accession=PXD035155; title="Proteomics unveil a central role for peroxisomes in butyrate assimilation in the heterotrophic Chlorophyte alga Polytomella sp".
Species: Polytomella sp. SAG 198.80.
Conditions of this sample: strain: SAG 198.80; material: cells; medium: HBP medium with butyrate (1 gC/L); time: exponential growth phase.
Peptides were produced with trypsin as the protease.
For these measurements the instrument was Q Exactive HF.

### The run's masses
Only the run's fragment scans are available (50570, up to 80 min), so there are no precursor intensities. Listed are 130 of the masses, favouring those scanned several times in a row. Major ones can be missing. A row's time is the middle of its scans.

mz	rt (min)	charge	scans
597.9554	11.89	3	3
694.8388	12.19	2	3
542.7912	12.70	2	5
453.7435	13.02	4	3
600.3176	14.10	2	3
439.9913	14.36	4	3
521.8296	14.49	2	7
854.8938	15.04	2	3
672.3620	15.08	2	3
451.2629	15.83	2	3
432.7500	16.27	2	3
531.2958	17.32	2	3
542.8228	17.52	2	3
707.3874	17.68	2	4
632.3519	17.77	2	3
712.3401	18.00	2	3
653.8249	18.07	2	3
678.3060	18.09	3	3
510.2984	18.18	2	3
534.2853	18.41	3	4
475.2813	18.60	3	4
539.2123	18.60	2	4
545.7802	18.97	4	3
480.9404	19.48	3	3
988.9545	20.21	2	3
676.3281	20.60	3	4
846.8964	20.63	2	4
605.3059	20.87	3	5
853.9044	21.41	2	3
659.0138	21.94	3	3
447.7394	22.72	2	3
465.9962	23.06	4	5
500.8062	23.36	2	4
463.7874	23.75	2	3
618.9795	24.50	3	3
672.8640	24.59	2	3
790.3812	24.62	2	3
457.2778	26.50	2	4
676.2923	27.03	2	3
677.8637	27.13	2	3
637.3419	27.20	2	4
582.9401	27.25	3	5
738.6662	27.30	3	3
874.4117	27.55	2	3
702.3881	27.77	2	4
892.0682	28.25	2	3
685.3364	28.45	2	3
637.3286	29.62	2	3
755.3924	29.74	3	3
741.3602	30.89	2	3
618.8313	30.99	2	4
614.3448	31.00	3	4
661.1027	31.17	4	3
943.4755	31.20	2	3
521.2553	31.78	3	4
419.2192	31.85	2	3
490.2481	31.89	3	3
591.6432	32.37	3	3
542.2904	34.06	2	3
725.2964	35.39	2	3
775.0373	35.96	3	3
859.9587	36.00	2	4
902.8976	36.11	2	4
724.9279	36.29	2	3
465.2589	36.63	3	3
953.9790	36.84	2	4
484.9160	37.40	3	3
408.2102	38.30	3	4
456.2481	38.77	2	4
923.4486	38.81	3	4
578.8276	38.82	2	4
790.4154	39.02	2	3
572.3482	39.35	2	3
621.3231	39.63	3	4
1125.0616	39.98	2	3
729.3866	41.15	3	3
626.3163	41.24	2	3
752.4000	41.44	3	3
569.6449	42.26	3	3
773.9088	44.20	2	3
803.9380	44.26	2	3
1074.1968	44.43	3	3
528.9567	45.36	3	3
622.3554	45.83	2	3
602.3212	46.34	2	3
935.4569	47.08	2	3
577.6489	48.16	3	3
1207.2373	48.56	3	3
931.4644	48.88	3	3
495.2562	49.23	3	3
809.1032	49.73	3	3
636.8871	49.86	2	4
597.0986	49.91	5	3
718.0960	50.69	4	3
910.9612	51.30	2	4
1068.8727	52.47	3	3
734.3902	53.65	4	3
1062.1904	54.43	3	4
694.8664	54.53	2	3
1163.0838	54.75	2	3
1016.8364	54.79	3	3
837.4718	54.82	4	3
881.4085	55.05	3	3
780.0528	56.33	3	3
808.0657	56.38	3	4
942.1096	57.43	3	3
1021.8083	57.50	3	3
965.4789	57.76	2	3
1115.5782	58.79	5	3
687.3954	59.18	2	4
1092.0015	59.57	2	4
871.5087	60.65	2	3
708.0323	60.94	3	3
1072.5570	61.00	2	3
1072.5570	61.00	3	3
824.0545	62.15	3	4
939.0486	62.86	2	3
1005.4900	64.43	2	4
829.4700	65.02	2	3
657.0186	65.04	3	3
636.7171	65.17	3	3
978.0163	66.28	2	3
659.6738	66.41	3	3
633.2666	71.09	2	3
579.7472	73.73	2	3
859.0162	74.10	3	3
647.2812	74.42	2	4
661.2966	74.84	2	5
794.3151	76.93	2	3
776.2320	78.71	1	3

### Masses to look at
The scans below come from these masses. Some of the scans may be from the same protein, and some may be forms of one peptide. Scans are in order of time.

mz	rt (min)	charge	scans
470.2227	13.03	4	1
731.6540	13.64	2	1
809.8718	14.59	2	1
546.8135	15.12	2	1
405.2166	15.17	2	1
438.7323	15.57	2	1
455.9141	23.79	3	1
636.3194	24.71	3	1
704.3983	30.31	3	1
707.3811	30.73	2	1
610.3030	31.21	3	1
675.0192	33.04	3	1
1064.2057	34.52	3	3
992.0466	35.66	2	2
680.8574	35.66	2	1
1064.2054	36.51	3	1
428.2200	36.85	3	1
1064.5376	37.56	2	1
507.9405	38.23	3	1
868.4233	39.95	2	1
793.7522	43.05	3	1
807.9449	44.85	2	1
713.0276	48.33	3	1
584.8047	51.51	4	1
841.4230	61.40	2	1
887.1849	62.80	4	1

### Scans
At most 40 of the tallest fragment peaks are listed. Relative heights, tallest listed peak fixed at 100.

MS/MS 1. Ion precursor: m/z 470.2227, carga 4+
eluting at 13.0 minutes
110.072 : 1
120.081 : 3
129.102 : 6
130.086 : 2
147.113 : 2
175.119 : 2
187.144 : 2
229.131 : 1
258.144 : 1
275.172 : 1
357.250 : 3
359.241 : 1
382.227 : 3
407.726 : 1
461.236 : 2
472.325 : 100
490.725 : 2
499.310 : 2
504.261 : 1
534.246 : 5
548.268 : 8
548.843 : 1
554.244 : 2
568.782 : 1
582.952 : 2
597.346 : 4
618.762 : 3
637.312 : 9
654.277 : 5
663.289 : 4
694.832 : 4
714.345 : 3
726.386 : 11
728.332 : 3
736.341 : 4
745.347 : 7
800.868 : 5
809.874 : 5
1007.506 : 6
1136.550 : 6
Annotation: 147.113: y1, 382.227: y6^2+, 1007.506: y8, 504.261: y8^2+, 1136.550: y9, 568.782: y9^2+, 637.312: y10^2+, 694.832: y11^2+, 745.347: y12^2+, 809.874: y13^2+, 582.952: y14^3+, 129.102: y1-H2O, 130.086: y1-NH3, 736.341: y12-H2O^2+, 800.868: y13-H2O^2+, 110.072: imm H, 120.081: imm F
Proposed peptide: MKETDHEDELREAFK [0.99]

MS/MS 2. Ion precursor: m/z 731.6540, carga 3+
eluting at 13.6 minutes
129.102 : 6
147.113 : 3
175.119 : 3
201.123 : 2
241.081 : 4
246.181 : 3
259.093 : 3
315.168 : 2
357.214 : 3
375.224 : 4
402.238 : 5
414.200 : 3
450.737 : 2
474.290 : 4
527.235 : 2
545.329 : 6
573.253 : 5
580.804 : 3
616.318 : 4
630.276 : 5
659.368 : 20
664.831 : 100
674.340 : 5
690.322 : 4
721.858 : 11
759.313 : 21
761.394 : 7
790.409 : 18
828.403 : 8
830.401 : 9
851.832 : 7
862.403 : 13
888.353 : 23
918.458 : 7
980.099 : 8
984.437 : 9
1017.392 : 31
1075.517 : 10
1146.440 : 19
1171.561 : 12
Annotation: 147.113: y1, 246.181: y2, 375.224: y3, 474.290: y4, 545.329: y5, 659.368: y6, 790.409: y7, 918.458: y8, 315.168: b3, 573.253: b5, 630.276: b6, 759.313: b7, 888.353: b8, 1017.392: b9, 1146.440: b10, 129.102: y1-H2O, 357.214: y3-H2O, 450.737: y8-H2O^2+, 851.832: b15-NH3^2+, 241.081: internal-EE-H2O, 259.093: internal-EE, 414.200: internal-NAVE
Proposed peptide: KGEEEGEEEEEQMNAVEVK [0.99]

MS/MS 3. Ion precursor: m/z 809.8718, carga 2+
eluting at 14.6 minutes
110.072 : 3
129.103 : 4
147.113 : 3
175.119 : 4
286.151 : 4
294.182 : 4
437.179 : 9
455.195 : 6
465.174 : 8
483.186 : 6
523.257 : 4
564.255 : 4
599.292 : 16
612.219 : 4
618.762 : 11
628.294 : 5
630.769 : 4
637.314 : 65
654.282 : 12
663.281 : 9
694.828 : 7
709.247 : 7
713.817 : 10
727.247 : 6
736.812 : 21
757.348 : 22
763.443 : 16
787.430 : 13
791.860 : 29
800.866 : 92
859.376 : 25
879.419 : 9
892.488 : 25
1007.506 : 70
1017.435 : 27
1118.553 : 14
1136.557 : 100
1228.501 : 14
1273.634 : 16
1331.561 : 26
Relative to scan 1, this peptide measures about 259.13 Da lighter. The peaks in common include scan 1's y1, y8, y9, y10^2+ and y11^2+.
Annotation: 147.113: y1, 294.182: y2, 763.443: y6, 892.488: y7, 1007.506: y8, 1136.557: y9, 1273.634: y10, 637.314: y10^2+, 694.828: y11^2+, 483.186: b4, 612.219: b5, 727.247: b6, 663.281: b11^2+, 736.812: b12^2+, 129.103: y1-H2O, 1118.553: y9-H2O, 465.174: b4-H2O, 709.247: b6-H2O, 618.762: b10-H2O^2+, 654.282: b11-H2O^2+, 800.866: parent-H2O^2+, 286.151: internal-RE, 110.072: imm H
Proposed peptide: ETDHEDELREAFK [0.99]

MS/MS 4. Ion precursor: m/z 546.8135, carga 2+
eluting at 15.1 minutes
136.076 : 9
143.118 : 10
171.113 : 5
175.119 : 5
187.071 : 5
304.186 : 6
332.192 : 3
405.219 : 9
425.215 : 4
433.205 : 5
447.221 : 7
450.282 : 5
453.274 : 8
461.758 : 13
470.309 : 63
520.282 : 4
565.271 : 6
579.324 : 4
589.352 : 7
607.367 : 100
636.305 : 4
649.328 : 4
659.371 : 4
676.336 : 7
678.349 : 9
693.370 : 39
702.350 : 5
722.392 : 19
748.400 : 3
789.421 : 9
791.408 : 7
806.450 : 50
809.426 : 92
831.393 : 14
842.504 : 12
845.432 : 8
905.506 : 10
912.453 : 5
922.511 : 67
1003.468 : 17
Annotation: 175.119: y1, 470.309: y4, 607.367: y5, 304.186: y5^2+, 722.392: y6, 809.426: y7, 405.219: y7^2+, 922.511: y8, 461.758: y8^2+, 171.113: b2, 702.350: b7-H2O, 143.118: a2
Proposed peptide: GILSDHPVVR [0.99]

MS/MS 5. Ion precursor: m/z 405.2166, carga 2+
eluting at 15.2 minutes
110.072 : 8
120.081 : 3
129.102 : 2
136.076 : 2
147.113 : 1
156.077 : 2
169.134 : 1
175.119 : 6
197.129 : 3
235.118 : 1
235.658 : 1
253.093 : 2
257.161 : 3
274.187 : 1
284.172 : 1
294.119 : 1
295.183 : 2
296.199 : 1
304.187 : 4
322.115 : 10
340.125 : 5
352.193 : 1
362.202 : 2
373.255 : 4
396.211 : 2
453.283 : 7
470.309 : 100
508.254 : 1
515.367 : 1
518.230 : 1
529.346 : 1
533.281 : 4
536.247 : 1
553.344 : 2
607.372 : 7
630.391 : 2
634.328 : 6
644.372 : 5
Compared with scan 4, the neutral mass is about 283.19 Da lighter. The peaks in common include scan 4's y1, y4, y5 and y5^2+.
Annotation: 175.119: y1, 274.187: y2, 373.255: y3, 470.309: y4, 235.658: y4^2+, 607.372: y5, 304.187: y5^2+, 340.125: b3, 536.247: b5, 257.161: y2-NH3, 453.283: y4-NH3, 322.115: b3-H2O, 518.230: b5-H2O, 508.254: a5, 396.211: parent-H2O^2+, 169.134: internal-PV-CO, 197.129: internal-PV, 235.118: internal-HP, 253.093: internal-DH, 296.199: internal-PVV, 110.072: imm H
Proposed peptide: SDHPVVR [0.99]

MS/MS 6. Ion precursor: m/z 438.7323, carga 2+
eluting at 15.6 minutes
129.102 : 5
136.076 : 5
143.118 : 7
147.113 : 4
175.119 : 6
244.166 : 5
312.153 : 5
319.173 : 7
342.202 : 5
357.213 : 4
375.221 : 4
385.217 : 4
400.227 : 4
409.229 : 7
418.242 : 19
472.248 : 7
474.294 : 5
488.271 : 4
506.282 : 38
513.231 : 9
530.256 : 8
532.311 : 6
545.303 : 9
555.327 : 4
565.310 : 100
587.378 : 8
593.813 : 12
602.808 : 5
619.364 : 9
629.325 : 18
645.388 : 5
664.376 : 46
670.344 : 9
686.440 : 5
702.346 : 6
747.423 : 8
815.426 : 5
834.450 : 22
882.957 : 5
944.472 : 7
Annotation: 175.119: y1, 319.173: y3, 418.242: y4, 565.310: y5, 664.376: y6, 312.153: b3, 702.346: b7, 400.227: y4-H2O
Proposed peptide: DPVFVSGR [0.99]

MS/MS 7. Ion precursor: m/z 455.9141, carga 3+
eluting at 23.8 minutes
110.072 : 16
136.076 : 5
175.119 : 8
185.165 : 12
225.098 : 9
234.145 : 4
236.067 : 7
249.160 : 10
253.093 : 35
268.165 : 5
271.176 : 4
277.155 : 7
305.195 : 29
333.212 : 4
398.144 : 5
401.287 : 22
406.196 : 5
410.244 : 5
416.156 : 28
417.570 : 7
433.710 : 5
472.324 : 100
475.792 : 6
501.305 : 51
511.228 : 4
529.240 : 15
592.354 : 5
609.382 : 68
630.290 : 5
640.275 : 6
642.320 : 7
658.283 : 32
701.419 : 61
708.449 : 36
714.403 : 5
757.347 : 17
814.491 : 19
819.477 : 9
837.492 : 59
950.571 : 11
Annotation: 175.119: y1, 401.287: y3, 472.324: y4, 609.382: y5, 305.195: y5^2+, 708.449: y6, 837.492: y7, 950.571: y8, 475.792: y8^2+, 417.570: y10^3+, 253.093: b2, 416.156: b3, 529.240: b4, 658.283: b5, 757.347: b6, 271.176: y2-NH3, 592.354: y5-NH3, 819.477: y7-H2O, 410.244: y7-H2O^2+, 398.144: b3-H2O, 511.228: b4-H2O, 640.275: b5-H2O, 225.098: a2, 630.290: a5, 249.160: internal-YL-CO, 277.155: internal-YL, 406.196: internal-YLE, 110.072: imm H, 136.076: imm Y
Proposed peptide: DHYLEVHALLR [0.99]

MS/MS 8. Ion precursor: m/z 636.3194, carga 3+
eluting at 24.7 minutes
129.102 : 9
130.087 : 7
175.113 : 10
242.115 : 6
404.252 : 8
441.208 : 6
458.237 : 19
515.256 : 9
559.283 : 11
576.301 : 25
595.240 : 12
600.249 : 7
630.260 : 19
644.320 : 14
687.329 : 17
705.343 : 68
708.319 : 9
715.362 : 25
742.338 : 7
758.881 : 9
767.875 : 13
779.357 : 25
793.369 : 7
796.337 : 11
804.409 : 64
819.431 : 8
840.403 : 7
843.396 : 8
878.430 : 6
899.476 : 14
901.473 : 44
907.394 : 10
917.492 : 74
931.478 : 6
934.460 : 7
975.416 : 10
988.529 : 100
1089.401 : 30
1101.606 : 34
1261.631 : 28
Annotation: 404.252: y3, 576.301: y5, 705.343: y6, 804.409: y7, 917.492: y8, 988.529: y9, 1101.606: y10, 1261.631: y11, 767.875: y14^2+, 559.283: b6, 129.102: y1-H2O, 130.087: y1-NH3, 687.329: y6-H2O, 899.476: y8-H2O, 758.881: y14-H2O^2+, 242.115: b3-H2O
Proposed peptide: TTGLEGSC[Carbamidomethyl]LALVEGDKEK [0.99]

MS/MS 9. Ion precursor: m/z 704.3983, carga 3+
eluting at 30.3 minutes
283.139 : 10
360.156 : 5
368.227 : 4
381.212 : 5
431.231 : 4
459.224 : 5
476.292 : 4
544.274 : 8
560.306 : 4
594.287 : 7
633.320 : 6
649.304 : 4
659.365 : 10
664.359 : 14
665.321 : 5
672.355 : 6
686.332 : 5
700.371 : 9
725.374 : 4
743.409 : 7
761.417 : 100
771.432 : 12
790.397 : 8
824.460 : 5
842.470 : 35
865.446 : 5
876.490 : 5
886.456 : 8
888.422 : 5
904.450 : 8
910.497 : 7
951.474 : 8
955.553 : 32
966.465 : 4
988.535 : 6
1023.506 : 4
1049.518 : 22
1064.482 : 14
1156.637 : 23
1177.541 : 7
Annotation: 664.359: y6, 761.417: y7, 381.212: y7^2+, 988.535: y9, 1156.637: y11, 672.355: b7, 771.432: b8, 842.470: b9, 955.553: b10, 743.409: y7-H2O, 824.460: b9-H2O, 283.139: internal-PAN, 544.274: internal-PPSYV
Proposed peptide: KSAALNSVAIPANIPPSYVAK [0.90]

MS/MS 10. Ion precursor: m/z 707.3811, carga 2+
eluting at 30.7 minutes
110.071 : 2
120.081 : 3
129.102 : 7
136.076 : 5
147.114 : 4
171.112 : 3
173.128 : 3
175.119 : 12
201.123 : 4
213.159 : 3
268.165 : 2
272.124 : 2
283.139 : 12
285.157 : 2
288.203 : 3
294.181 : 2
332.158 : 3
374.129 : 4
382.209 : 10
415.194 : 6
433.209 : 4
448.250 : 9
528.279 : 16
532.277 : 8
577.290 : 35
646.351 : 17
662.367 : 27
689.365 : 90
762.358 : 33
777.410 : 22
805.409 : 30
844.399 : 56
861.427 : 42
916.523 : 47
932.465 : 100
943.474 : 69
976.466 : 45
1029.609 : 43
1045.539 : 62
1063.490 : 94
Annotation: 175.119: y1, 288.203: y2, 762.358: y6, 861.427: y7, 932.465: y8, 1045.539: y9, 171.112: b2, 268.165: b3, 528.279: y4-H2O, 844.399: y7-NH3
Proposed peptide: LGPTLAVTDEELR [0.99]

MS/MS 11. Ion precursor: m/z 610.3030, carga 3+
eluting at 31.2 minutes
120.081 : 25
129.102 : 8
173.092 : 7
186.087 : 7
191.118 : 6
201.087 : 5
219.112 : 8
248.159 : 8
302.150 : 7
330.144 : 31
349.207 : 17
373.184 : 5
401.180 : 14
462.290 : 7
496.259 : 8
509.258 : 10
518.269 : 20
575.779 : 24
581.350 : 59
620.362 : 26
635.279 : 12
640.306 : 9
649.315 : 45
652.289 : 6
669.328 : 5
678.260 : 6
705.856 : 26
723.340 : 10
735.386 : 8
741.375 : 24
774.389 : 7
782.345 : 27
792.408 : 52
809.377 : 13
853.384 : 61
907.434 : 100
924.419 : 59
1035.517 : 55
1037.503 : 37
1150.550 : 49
Annotation: 248.159: y2, 349.207: y3, 462.290: y4, 620.362: y6, 735.386: y7, 792.408: y8, 907.434: y9, 518.269: y10^2+, 1150.550: y11, 575.779: y11^2+, 649.315: y12^2+, 705.856: y13^2+, 741.375: y14^2+, 201.087: b2, 129.102: y1-H2O, 774.389: y8-H2O, 509.258: y10-H2O^2+, 640.306: y12-H2O^2+, 330.144: b3-H2O, 401.180: b4-H2O, 173.092: a2, 191.118: internal-AF-CO, 219.112: internal-AF, 120.081: imm F
Proposed peptide: EAFALFDKDGDGTITTK [0.99]

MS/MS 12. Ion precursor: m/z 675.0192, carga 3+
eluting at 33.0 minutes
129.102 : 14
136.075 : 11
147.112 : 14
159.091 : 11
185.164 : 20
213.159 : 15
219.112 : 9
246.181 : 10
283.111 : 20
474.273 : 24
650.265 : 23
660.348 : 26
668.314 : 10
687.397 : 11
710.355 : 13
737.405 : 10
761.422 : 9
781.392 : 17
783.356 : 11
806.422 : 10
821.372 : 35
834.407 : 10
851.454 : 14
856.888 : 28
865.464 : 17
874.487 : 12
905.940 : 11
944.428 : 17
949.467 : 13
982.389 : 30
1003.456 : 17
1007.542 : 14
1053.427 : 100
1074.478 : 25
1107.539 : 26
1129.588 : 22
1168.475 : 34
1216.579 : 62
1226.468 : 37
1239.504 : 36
Annotation: 147.112: y1, 737.405: y6, 865.464: y7, 1129.588: y9, 905.940: y16^2+, 213.159: b2, 129.102: y1-H2O, 185.164: a2, 136.075: imm Y
Proposed peptide: IVAIGDTHSTYQSYLNLK [0.90]

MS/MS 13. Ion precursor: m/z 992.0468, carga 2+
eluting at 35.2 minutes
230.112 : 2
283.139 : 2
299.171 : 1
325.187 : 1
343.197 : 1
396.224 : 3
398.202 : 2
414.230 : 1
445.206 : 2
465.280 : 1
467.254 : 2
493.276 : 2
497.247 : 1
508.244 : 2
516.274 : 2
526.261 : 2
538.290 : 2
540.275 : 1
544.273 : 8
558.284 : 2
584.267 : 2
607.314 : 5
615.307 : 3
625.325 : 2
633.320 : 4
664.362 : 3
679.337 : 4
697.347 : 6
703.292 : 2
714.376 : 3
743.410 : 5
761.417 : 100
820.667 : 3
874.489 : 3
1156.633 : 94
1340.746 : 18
Against scan 9, this peptide measures about 128.09 Da lighter. The peaks in common include that scan's y6, y7 and y11. Shifted by that mass: that scan's b7 to 544.273 (b6 here), b9 to 714.376 (b8 here).
Annotation: 664.362: y6, 761.417: y7, 874.489: y8, 1156.633: y11, 1340.746: y13, 230.112: b3, 343.197: b4, 544.273: b6, 714.376: b8, 743.410: y7-H2O, 325.187: b4-H2O, 526.261: b6-H2O, 625.325: b7-H2O, 697.347: b8-NH3, 516.274: a6, 283.139: internal-PAN, 299.171: internal-ALN, 396.224: internal-IPAN, 445.206: internal-PPSY, 493.276: internal-PANIP, 615.307: internal-PPSYVA
Proposed peptide: SAALNSVAIPANIPPSYVAK [0.90]

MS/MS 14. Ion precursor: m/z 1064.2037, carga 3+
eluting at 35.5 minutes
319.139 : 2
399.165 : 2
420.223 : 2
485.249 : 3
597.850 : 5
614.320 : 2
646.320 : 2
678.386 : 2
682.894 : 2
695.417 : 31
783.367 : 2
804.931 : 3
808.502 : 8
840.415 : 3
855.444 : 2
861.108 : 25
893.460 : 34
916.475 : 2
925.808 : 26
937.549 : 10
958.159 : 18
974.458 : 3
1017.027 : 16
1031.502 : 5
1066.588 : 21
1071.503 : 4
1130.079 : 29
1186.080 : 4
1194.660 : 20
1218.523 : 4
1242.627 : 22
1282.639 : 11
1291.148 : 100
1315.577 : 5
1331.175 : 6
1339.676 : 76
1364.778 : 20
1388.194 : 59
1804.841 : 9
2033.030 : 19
Annotation: 695.417: y6, 808.502: y7, 937.549: y8, 1066.588: y9, 1194.660: y10, 597.850: y10^2+, 1364.778: y12, 682.894: y12^2+, 2033.030: y18, 1017.027: y18^2+, 1130.079: y20^2+, 1242.627: y22^2+, 1291.148: y23^2+, 1339.676: y24^2+, 1388.194: y25^2+, 958.159: y26^3+, 319.139: b3, 678.386: y6-NH3, 1282.639: y23-NH3^2+, 1331.175: y24-NH3^2+, 399.165: b4-NH3, 420.223: internal-PPPQ, 646.320: internal-PPPQPE
Proposed peptide: GNFPPPPPQPEPNVDENGIKEELPPVVQR [0.90]

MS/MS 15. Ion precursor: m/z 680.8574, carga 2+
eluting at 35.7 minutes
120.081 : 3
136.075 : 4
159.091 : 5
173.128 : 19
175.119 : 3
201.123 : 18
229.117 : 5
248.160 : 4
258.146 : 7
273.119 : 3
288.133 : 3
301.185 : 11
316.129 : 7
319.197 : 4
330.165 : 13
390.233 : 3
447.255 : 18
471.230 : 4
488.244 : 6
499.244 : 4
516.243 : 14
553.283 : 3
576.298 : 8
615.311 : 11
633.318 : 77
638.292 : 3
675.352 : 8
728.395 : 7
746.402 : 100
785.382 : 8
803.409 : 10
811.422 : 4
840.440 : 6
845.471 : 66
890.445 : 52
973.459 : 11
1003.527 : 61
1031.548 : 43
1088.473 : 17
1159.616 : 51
Annotation: 248.160: y2, 319.197: y3, 390.233: y4, 447.255: y5, 576.298: y6, 633.318: y7, 746.402: y8, 845.471: y9, 1031.548: y10, 201.123: b2, 330.165: b3, 516.243: b4, 615.311: b5, 728.395: b6, 301.185: y3-H2O, 173.128: a2, 288.133: internal-EW-CO, 316.129: internal-EW, 159.091: imm W
Proposed peptide: SLEWVIGEGAATK [0.99]

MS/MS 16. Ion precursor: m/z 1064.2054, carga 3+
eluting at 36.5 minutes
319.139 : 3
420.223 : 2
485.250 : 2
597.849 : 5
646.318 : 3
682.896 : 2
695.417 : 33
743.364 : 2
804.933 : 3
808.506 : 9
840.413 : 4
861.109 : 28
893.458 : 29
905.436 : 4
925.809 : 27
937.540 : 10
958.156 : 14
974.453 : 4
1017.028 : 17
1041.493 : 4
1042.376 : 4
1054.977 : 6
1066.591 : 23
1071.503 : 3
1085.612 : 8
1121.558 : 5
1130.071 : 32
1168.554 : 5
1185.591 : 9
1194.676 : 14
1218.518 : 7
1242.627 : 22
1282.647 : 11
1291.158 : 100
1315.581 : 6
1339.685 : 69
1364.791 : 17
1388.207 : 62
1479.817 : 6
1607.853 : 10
The same precursor as scan 14. Shared peaks include that scan's y12^2+, y18^2+, y20^2+, y22^2+, y23^2+, y24^2+, y25^2+ and y26^3+.
Annotation: 695.417: y6, 808.506: y7, 937.540: y8, 1066.591: y9, 1194.676: y10, 597.849: y10^2+, 1364.791: y12, 682.896: y12^2+, 1607.853: y14, 1017.028: y18^2+, 1130.071: y20^2+, 1242.627: y22^2+, 1291.158: y23^2+, 1339.685: y24^2+, 1388.207: y25^2+, 958.156: y26^3+, 319.139: b3, 1121.558: y20-NH3^2+, 1185.591: y21-NH3^2+, 1282.647: y23-NH3^2+, 420.223: internal-PPPQ, 646.318: internal-PPPQPE
Proposed peptide: GNFPPPPPQPEPNVDENGIKEELPPVVQR [0.99]

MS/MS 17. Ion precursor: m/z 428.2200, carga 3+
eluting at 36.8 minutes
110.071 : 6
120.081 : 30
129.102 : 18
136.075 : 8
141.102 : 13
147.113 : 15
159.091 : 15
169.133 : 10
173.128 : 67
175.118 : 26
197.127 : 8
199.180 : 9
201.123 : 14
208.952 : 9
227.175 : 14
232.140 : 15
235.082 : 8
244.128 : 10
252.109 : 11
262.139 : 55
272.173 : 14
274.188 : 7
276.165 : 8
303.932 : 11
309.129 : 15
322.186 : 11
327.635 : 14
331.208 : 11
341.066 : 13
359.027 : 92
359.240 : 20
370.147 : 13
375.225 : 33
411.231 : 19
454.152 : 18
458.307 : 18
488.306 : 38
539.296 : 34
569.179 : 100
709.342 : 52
Annotation: none made
Proposed peptide: unassigned

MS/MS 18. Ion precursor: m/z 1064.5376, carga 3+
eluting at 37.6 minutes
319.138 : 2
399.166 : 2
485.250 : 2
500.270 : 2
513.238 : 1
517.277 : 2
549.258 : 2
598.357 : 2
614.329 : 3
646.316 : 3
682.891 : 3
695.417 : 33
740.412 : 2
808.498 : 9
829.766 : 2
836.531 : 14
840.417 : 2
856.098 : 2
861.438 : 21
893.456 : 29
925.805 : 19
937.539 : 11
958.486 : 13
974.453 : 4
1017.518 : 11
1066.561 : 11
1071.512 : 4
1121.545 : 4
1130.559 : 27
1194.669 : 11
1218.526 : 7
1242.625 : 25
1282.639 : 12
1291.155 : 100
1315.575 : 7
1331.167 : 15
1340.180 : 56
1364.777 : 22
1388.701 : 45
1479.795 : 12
Against scan 16, this peptide measures about 1.00 Da heavier. Shared peaks include scan 16's b3, y6, y7, y8, y10, y12 and y12^2+. Shifted by that mass, divided by the ion's charge: scan 16's y18^2+ to 1017.518, y20^2+ to 1130.559, y24^2+ to 1340.180, y25^2+ to 1388.701, y26^3+ to 958.486.
Annotation: 598.357: y5, 695.417: y6, 808.498: y7, 937.539: y8, 1066.561: y9, 1194.669: y10, 1364.777: y12, 682.891: y12^2+, 1479.795: y13, 740.412: y13^2+, 1017.518: y18^2+, 1130.559: y20^2+, 1340.180: y24^2+, 1388.701: y25^2+, 958.486: y26^3+, 319.138: b3, 513.238: b5, 1121.545: y20-H2O^2+, 1282.639: y23-H2O^2+, 1331.167: y24-H2O^2+, 399.166: b4-NH3, 500.270: internal-IKEE, 549.258: internal-PPQPE, 646.316: internal-PPPQPE
Proposed peptide: GNFPPPPPQPEPNVDEN[Deamidated]GIKEELPPVVQR [0.90]

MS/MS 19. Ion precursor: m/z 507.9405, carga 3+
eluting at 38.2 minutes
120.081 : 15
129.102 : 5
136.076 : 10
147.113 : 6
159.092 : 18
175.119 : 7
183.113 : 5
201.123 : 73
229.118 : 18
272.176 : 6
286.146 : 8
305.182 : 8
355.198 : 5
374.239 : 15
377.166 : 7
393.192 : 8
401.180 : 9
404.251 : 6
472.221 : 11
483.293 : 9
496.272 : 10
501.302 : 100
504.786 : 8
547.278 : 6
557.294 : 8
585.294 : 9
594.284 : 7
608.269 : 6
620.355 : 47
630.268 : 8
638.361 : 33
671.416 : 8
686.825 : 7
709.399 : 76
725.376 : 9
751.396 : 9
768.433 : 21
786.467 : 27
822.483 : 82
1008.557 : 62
Annotation: 147.113: y1, 305.182: y3, 404.251: y4, 501.302: y5, 638.361: y6, 709.399: y7, 822.483: y8, 1008.557: y9, 504.786: y9^2+, 229.118: b2, 129.102: y1-H2O, 483.293: y5-H2O, 620.355: y6-H2O, 496.272: y9-NH3^2+, 201.123: a2, 355.198: internal-PVGT, 401.180: internal-DVW, 472.221: internal-ADVW, 159.092: imm W
Proposed peptide: DLADVWLAHPVGTK [0.99]

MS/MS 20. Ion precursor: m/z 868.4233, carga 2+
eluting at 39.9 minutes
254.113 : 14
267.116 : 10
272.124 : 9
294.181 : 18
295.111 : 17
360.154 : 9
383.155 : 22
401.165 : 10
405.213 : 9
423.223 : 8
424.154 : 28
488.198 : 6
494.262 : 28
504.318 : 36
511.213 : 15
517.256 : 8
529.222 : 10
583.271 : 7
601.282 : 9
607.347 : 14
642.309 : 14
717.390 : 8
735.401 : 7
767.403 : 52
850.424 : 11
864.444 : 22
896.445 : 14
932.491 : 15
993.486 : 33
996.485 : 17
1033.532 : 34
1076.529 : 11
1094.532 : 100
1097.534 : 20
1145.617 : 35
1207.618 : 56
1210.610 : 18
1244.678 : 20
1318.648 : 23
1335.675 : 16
Annotation: 294.181: y2, 423.223: y3, 494.262: y4, 607.347: y5, 735.401: y6, 864.444: y7, 993.486: y8, 1094.532: y9, 1207.618: y10, 1335.675: y11, 272.124: b3, 401.165: b4, 529.222: b5, 642.309: b6, 405.213: y3-H2O, 717.390: y6-H2O, 1076.529: y9-H2O, 1318.648: y11-NH3, 254.113: b3-H2O, 383.155: b4-H2O, 511.213: b5-H2O, 488.198: internal-TEEQ
Proposed peptide: [Acetyl]-AGTEQLTEEQIAEFK [0.99]

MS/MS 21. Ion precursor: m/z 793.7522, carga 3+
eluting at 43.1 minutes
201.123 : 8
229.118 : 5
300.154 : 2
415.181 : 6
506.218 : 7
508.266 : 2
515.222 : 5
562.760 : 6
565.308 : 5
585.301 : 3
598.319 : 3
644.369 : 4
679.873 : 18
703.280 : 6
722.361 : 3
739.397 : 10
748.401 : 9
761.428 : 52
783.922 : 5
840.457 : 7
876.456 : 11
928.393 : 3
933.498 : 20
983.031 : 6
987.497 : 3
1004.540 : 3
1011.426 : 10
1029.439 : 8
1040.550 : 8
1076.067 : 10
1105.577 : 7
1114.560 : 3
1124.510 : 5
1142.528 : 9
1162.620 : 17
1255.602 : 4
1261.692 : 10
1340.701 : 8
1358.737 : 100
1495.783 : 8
Against scan 19, this peptide measures about 857.44 Da heavier. The peaks in common include that scan's b2. Moved by the same mass: scan 19's y1 to 1004.540 (y9 here), y3 to 1162.620 (y11 here), y4 to 1261.692 (y12 here), y5 to 1358.737 (y13 here), y6 to 1495.783 (y14 here).
Annotation: 565.308: y5, 761.428: y7, 876.456: y8, 1004.540: y9, 1162.620: y11, 1261.692: y12, 1358.737: y13, 679.873: y13^2+, 1495.783: y14, 748.401: y14^2+, 783.922: y15^2+, 840.457: y16^2+, 933.498: y17^2+, 983.031: y18^2+, 1040.550: y19^2+, 1076.067: y20^2+, 229.118: b2, 300.154: b3, 415.181: b4, 739.397: y14-H2O^2+, 201.123: a2, 508.266: internal-WLAH, 598.319: internal-PVGTKD
Proposed peptide: DLADVWLAHPVGTKDPVFVSGR [0.99]

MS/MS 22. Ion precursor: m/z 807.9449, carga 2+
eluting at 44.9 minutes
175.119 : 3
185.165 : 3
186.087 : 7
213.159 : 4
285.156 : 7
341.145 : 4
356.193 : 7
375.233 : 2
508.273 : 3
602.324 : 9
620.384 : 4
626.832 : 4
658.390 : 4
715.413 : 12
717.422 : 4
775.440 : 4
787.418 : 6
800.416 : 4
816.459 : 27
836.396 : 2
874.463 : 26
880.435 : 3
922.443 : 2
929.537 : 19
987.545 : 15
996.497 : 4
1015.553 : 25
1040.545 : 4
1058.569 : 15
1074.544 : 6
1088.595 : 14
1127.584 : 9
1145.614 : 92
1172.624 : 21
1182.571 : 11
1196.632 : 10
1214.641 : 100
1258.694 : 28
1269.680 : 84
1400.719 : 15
Annotation: none made
Proposed peptide: no peptide assigned

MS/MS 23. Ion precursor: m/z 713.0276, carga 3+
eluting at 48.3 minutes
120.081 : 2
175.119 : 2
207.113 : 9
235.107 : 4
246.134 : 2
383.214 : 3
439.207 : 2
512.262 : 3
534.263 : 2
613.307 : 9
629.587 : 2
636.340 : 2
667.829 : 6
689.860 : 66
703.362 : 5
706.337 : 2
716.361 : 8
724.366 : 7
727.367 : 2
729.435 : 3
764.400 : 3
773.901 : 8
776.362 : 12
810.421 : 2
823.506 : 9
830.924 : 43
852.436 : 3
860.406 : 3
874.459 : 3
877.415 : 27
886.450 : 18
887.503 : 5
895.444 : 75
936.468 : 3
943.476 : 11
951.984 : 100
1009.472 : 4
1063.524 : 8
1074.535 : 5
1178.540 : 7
Annotation: 175.119: y1, 383.214: y3, 512.262: y4, 613.307: y5, 776.362: y6, 877.415: y7, 439.207: y7^2+, 1063.524: y9, 1178.540: y10, 667.829: y11^2+, 724.366: y12^2+, 773.901: y13^2+, 830.924: y14^2+, 895.444: y15^2+, 951.984: y16^2+, 235.107: b2, 943.476: y16-NH3^2+, 207.113: a2, 120.081: imm F
Proposed peptide: SFLENVIRDSVTYTEHAR [0.99]

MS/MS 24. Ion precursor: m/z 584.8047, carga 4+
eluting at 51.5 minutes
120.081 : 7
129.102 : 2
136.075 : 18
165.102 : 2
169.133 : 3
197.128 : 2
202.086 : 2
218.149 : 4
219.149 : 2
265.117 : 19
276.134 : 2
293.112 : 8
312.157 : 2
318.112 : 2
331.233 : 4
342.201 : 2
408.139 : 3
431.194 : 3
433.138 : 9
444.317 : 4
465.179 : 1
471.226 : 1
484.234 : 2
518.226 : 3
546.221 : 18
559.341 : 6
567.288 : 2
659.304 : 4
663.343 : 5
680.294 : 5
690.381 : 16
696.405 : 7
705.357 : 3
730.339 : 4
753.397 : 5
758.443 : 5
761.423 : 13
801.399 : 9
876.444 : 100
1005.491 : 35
Annotation: none made
Proposed peptide: none found

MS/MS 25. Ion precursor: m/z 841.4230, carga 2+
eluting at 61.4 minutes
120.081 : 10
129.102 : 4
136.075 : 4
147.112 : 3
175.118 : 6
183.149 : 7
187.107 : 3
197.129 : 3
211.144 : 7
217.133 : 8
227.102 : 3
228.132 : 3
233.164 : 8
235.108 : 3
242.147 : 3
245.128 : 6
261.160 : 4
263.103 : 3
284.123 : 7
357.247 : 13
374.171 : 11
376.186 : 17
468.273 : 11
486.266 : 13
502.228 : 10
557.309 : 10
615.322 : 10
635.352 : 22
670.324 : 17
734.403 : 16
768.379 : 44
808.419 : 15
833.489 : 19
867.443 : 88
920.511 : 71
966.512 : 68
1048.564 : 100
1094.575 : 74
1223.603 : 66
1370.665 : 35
Annotation: 175.118: y1, 768.379: y6, 867.443: y7, 966.512: y8, 1094.575: y9, 1223.603: y10, 1370.665: y11, 187.107: a2, 228.132: internal-QV, 120.081: imm F, 136.075: imm Y
Proposed peptide: DVPFEQVVSYITER [0.90]

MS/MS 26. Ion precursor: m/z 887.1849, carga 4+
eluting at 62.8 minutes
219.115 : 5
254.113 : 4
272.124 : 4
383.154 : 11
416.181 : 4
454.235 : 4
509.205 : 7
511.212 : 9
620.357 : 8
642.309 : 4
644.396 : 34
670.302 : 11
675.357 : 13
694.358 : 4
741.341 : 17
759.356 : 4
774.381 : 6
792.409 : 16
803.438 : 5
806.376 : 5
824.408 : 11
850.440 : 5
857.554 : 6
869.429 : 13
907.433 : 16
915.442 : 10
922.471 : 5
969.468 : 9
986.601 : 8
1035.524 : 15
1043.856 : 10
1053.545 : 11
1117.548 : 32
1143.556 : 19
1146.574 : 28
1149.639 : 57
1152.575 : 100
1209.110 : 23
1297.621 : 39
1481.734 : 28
Against scan 11, this peptide measures about 1716.82 Da heavier. The peaks in common include that scan's y6, y8 and y9.
Annotation: 620.357: y6, 792.409: y8, 907.433: y9, 1035.524: y10, 1297.621: y12, 1481.734: y14, 850.440: y16^2+, 1152.575: y21^2+, 1209.110: y22^2+, 272.124: b3, 642.309: b6, 1143.556: y21-H2O^2+, 254.113: b3-H2O, 383.154: b4-H2O, 511.212: b5-H2O
Proposed peptide: [Acetyl]-AGTEQLTEEQIAEFKEAFALFDKDGDGTITTK [0.90]

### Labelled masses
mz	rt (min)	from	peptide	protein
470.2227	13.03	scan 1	MKETDHEDELREAFK	EF-hand domain-containing protein (A0A6U0U086)
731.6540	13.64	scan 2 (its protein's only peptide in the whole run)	KGEEEGEEEEEQMNAVEVK	Uncharacterized protein (A0A7S0VER7) (rests on one peptide)
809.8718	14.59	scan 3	ETDHEDELREAFK	EF-hand domain-containing protein (A0A6U0U086)
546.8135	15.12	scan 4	GILSDHPVVR	GST N-terminal domain-containing protein (A0A7S0VEM9)
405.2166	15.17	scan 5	SDHPVVR	GST N-terminal domain-containing protein (A0A7S0VEM9)
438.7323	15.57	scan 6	DPVFVSGR	GST N-terminal domain-containing protein (A0A7S0VEM9)
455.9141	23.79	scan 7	DHYLEVHALLR	GST N-terminal domain-containing protein (A0A7S0VEM9)
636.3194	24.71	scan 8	TTGLEGSC[Carbamidomethyl]LALVEGDKEK	CBM20 domain-containing protein (A0A7S0YC84)
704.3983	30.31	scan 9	KSAALNSVAIPANIPPSYVAK	GST N-terminal domain-containing protein (A0A7S0VEM9)
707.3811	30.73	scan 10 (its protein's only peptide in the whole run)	LGPTLAVTDEELR	Uncharacterized protein (A0A7S0YJD4) (rests on one peptide)
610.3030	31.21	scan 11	EAFALFDKDGDGTITTK	EF-hand domain-containing protein (A0A6U0U086)
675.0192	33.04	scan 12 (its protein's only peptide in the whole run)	IVAIGDTHSTYQSYLNLK	Calcineurin-like phosphoesterase domain-containing protein (A0A7S0YK49) (rests on one peptide)
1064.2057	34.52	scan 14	GNFPPPPPQPEPNVDENGIKEELPPVVQR	GST N-terminal domain-containing protein (A0A7S0VEM9)
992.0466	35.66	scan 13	SAALNSVAIPANIPPSYVAK	GST N-terminal domain-containing protein (A0A7S0VEM9)
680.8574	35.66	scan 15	SLEWVIGEGAATK	CBM20 domain-containing protein (A0A7S0YC84)
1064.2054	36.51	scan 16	GNFPPPPPQPEPNVDENGIKEELPPVVQR	GST N-terminal domain-containing protein (A0A7S0VEM9)
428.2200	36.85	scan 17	unknown	-
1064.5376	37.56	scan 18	GNFPPPPPQPEPNVDEN[Deamidated]GIKEELPPVVQR	GST N-terminal domain-containing protein (A0A7S0VEM9)
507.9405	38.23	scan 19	DLADVWLAHPVGTK	GST N-terminal domain-containing protein (A0A7S0VEM9)
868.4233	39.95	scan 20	[Acetyl]-AGTEQLTEEQIAEFK	EF-hand domain-containing protein (A0A6U0U086)
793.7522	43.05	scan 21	DLADVWLAHPVGTKDPVFVSGR	GST N-terminal domain-containing protein (A0A7S0VEM9)
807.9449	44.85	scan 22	unknown	-
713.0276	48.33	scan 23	SFLENVIRDSVTYTEHAR	Histone H4 (A0A6U0UCU0)
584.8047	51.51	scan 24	unknown	-
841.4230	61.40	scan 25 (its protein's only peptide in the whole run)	DVPFEQVVSYITER	Uncharacterized protein (A0A7S0UP23) (rests on one peptide)
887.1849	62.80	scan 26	[Acetyl]-AGTEQLTEEQIAEFKEAFALFDKDGDGTITTK	EF-hand domain-containing protein (A0A6U0U086)

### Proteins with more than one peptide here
- Scans 1, 3, 11, 20 and 26: 5 peptides of EF-hand domain-containing protein (PPAR00522_LOCUS3499, A0A6U0U086, Polytomella parva). These scans cover residues 2-33 and 79-93 of its 152 residues.
- Scans 4, 5, 6, 7, 9, 13, 14, 16, 18, 19 and 21: 9 peptides of GST N-terminal domain-containing protein (PPAR00522_LOCUS17437, A0A7S0VEM9, Polytomella parva). These scans cover residues 147-168, 200-209 and 221-281 of its 282 residues.
- Scans 8 and 15: 2 peptides of CBM20 domain-containing protein (PPAR00522_LOCUS4913, A0A7S0YC84, Polytomella parva). These scans cover residues 243-260 and 327-339 of its 341 residues.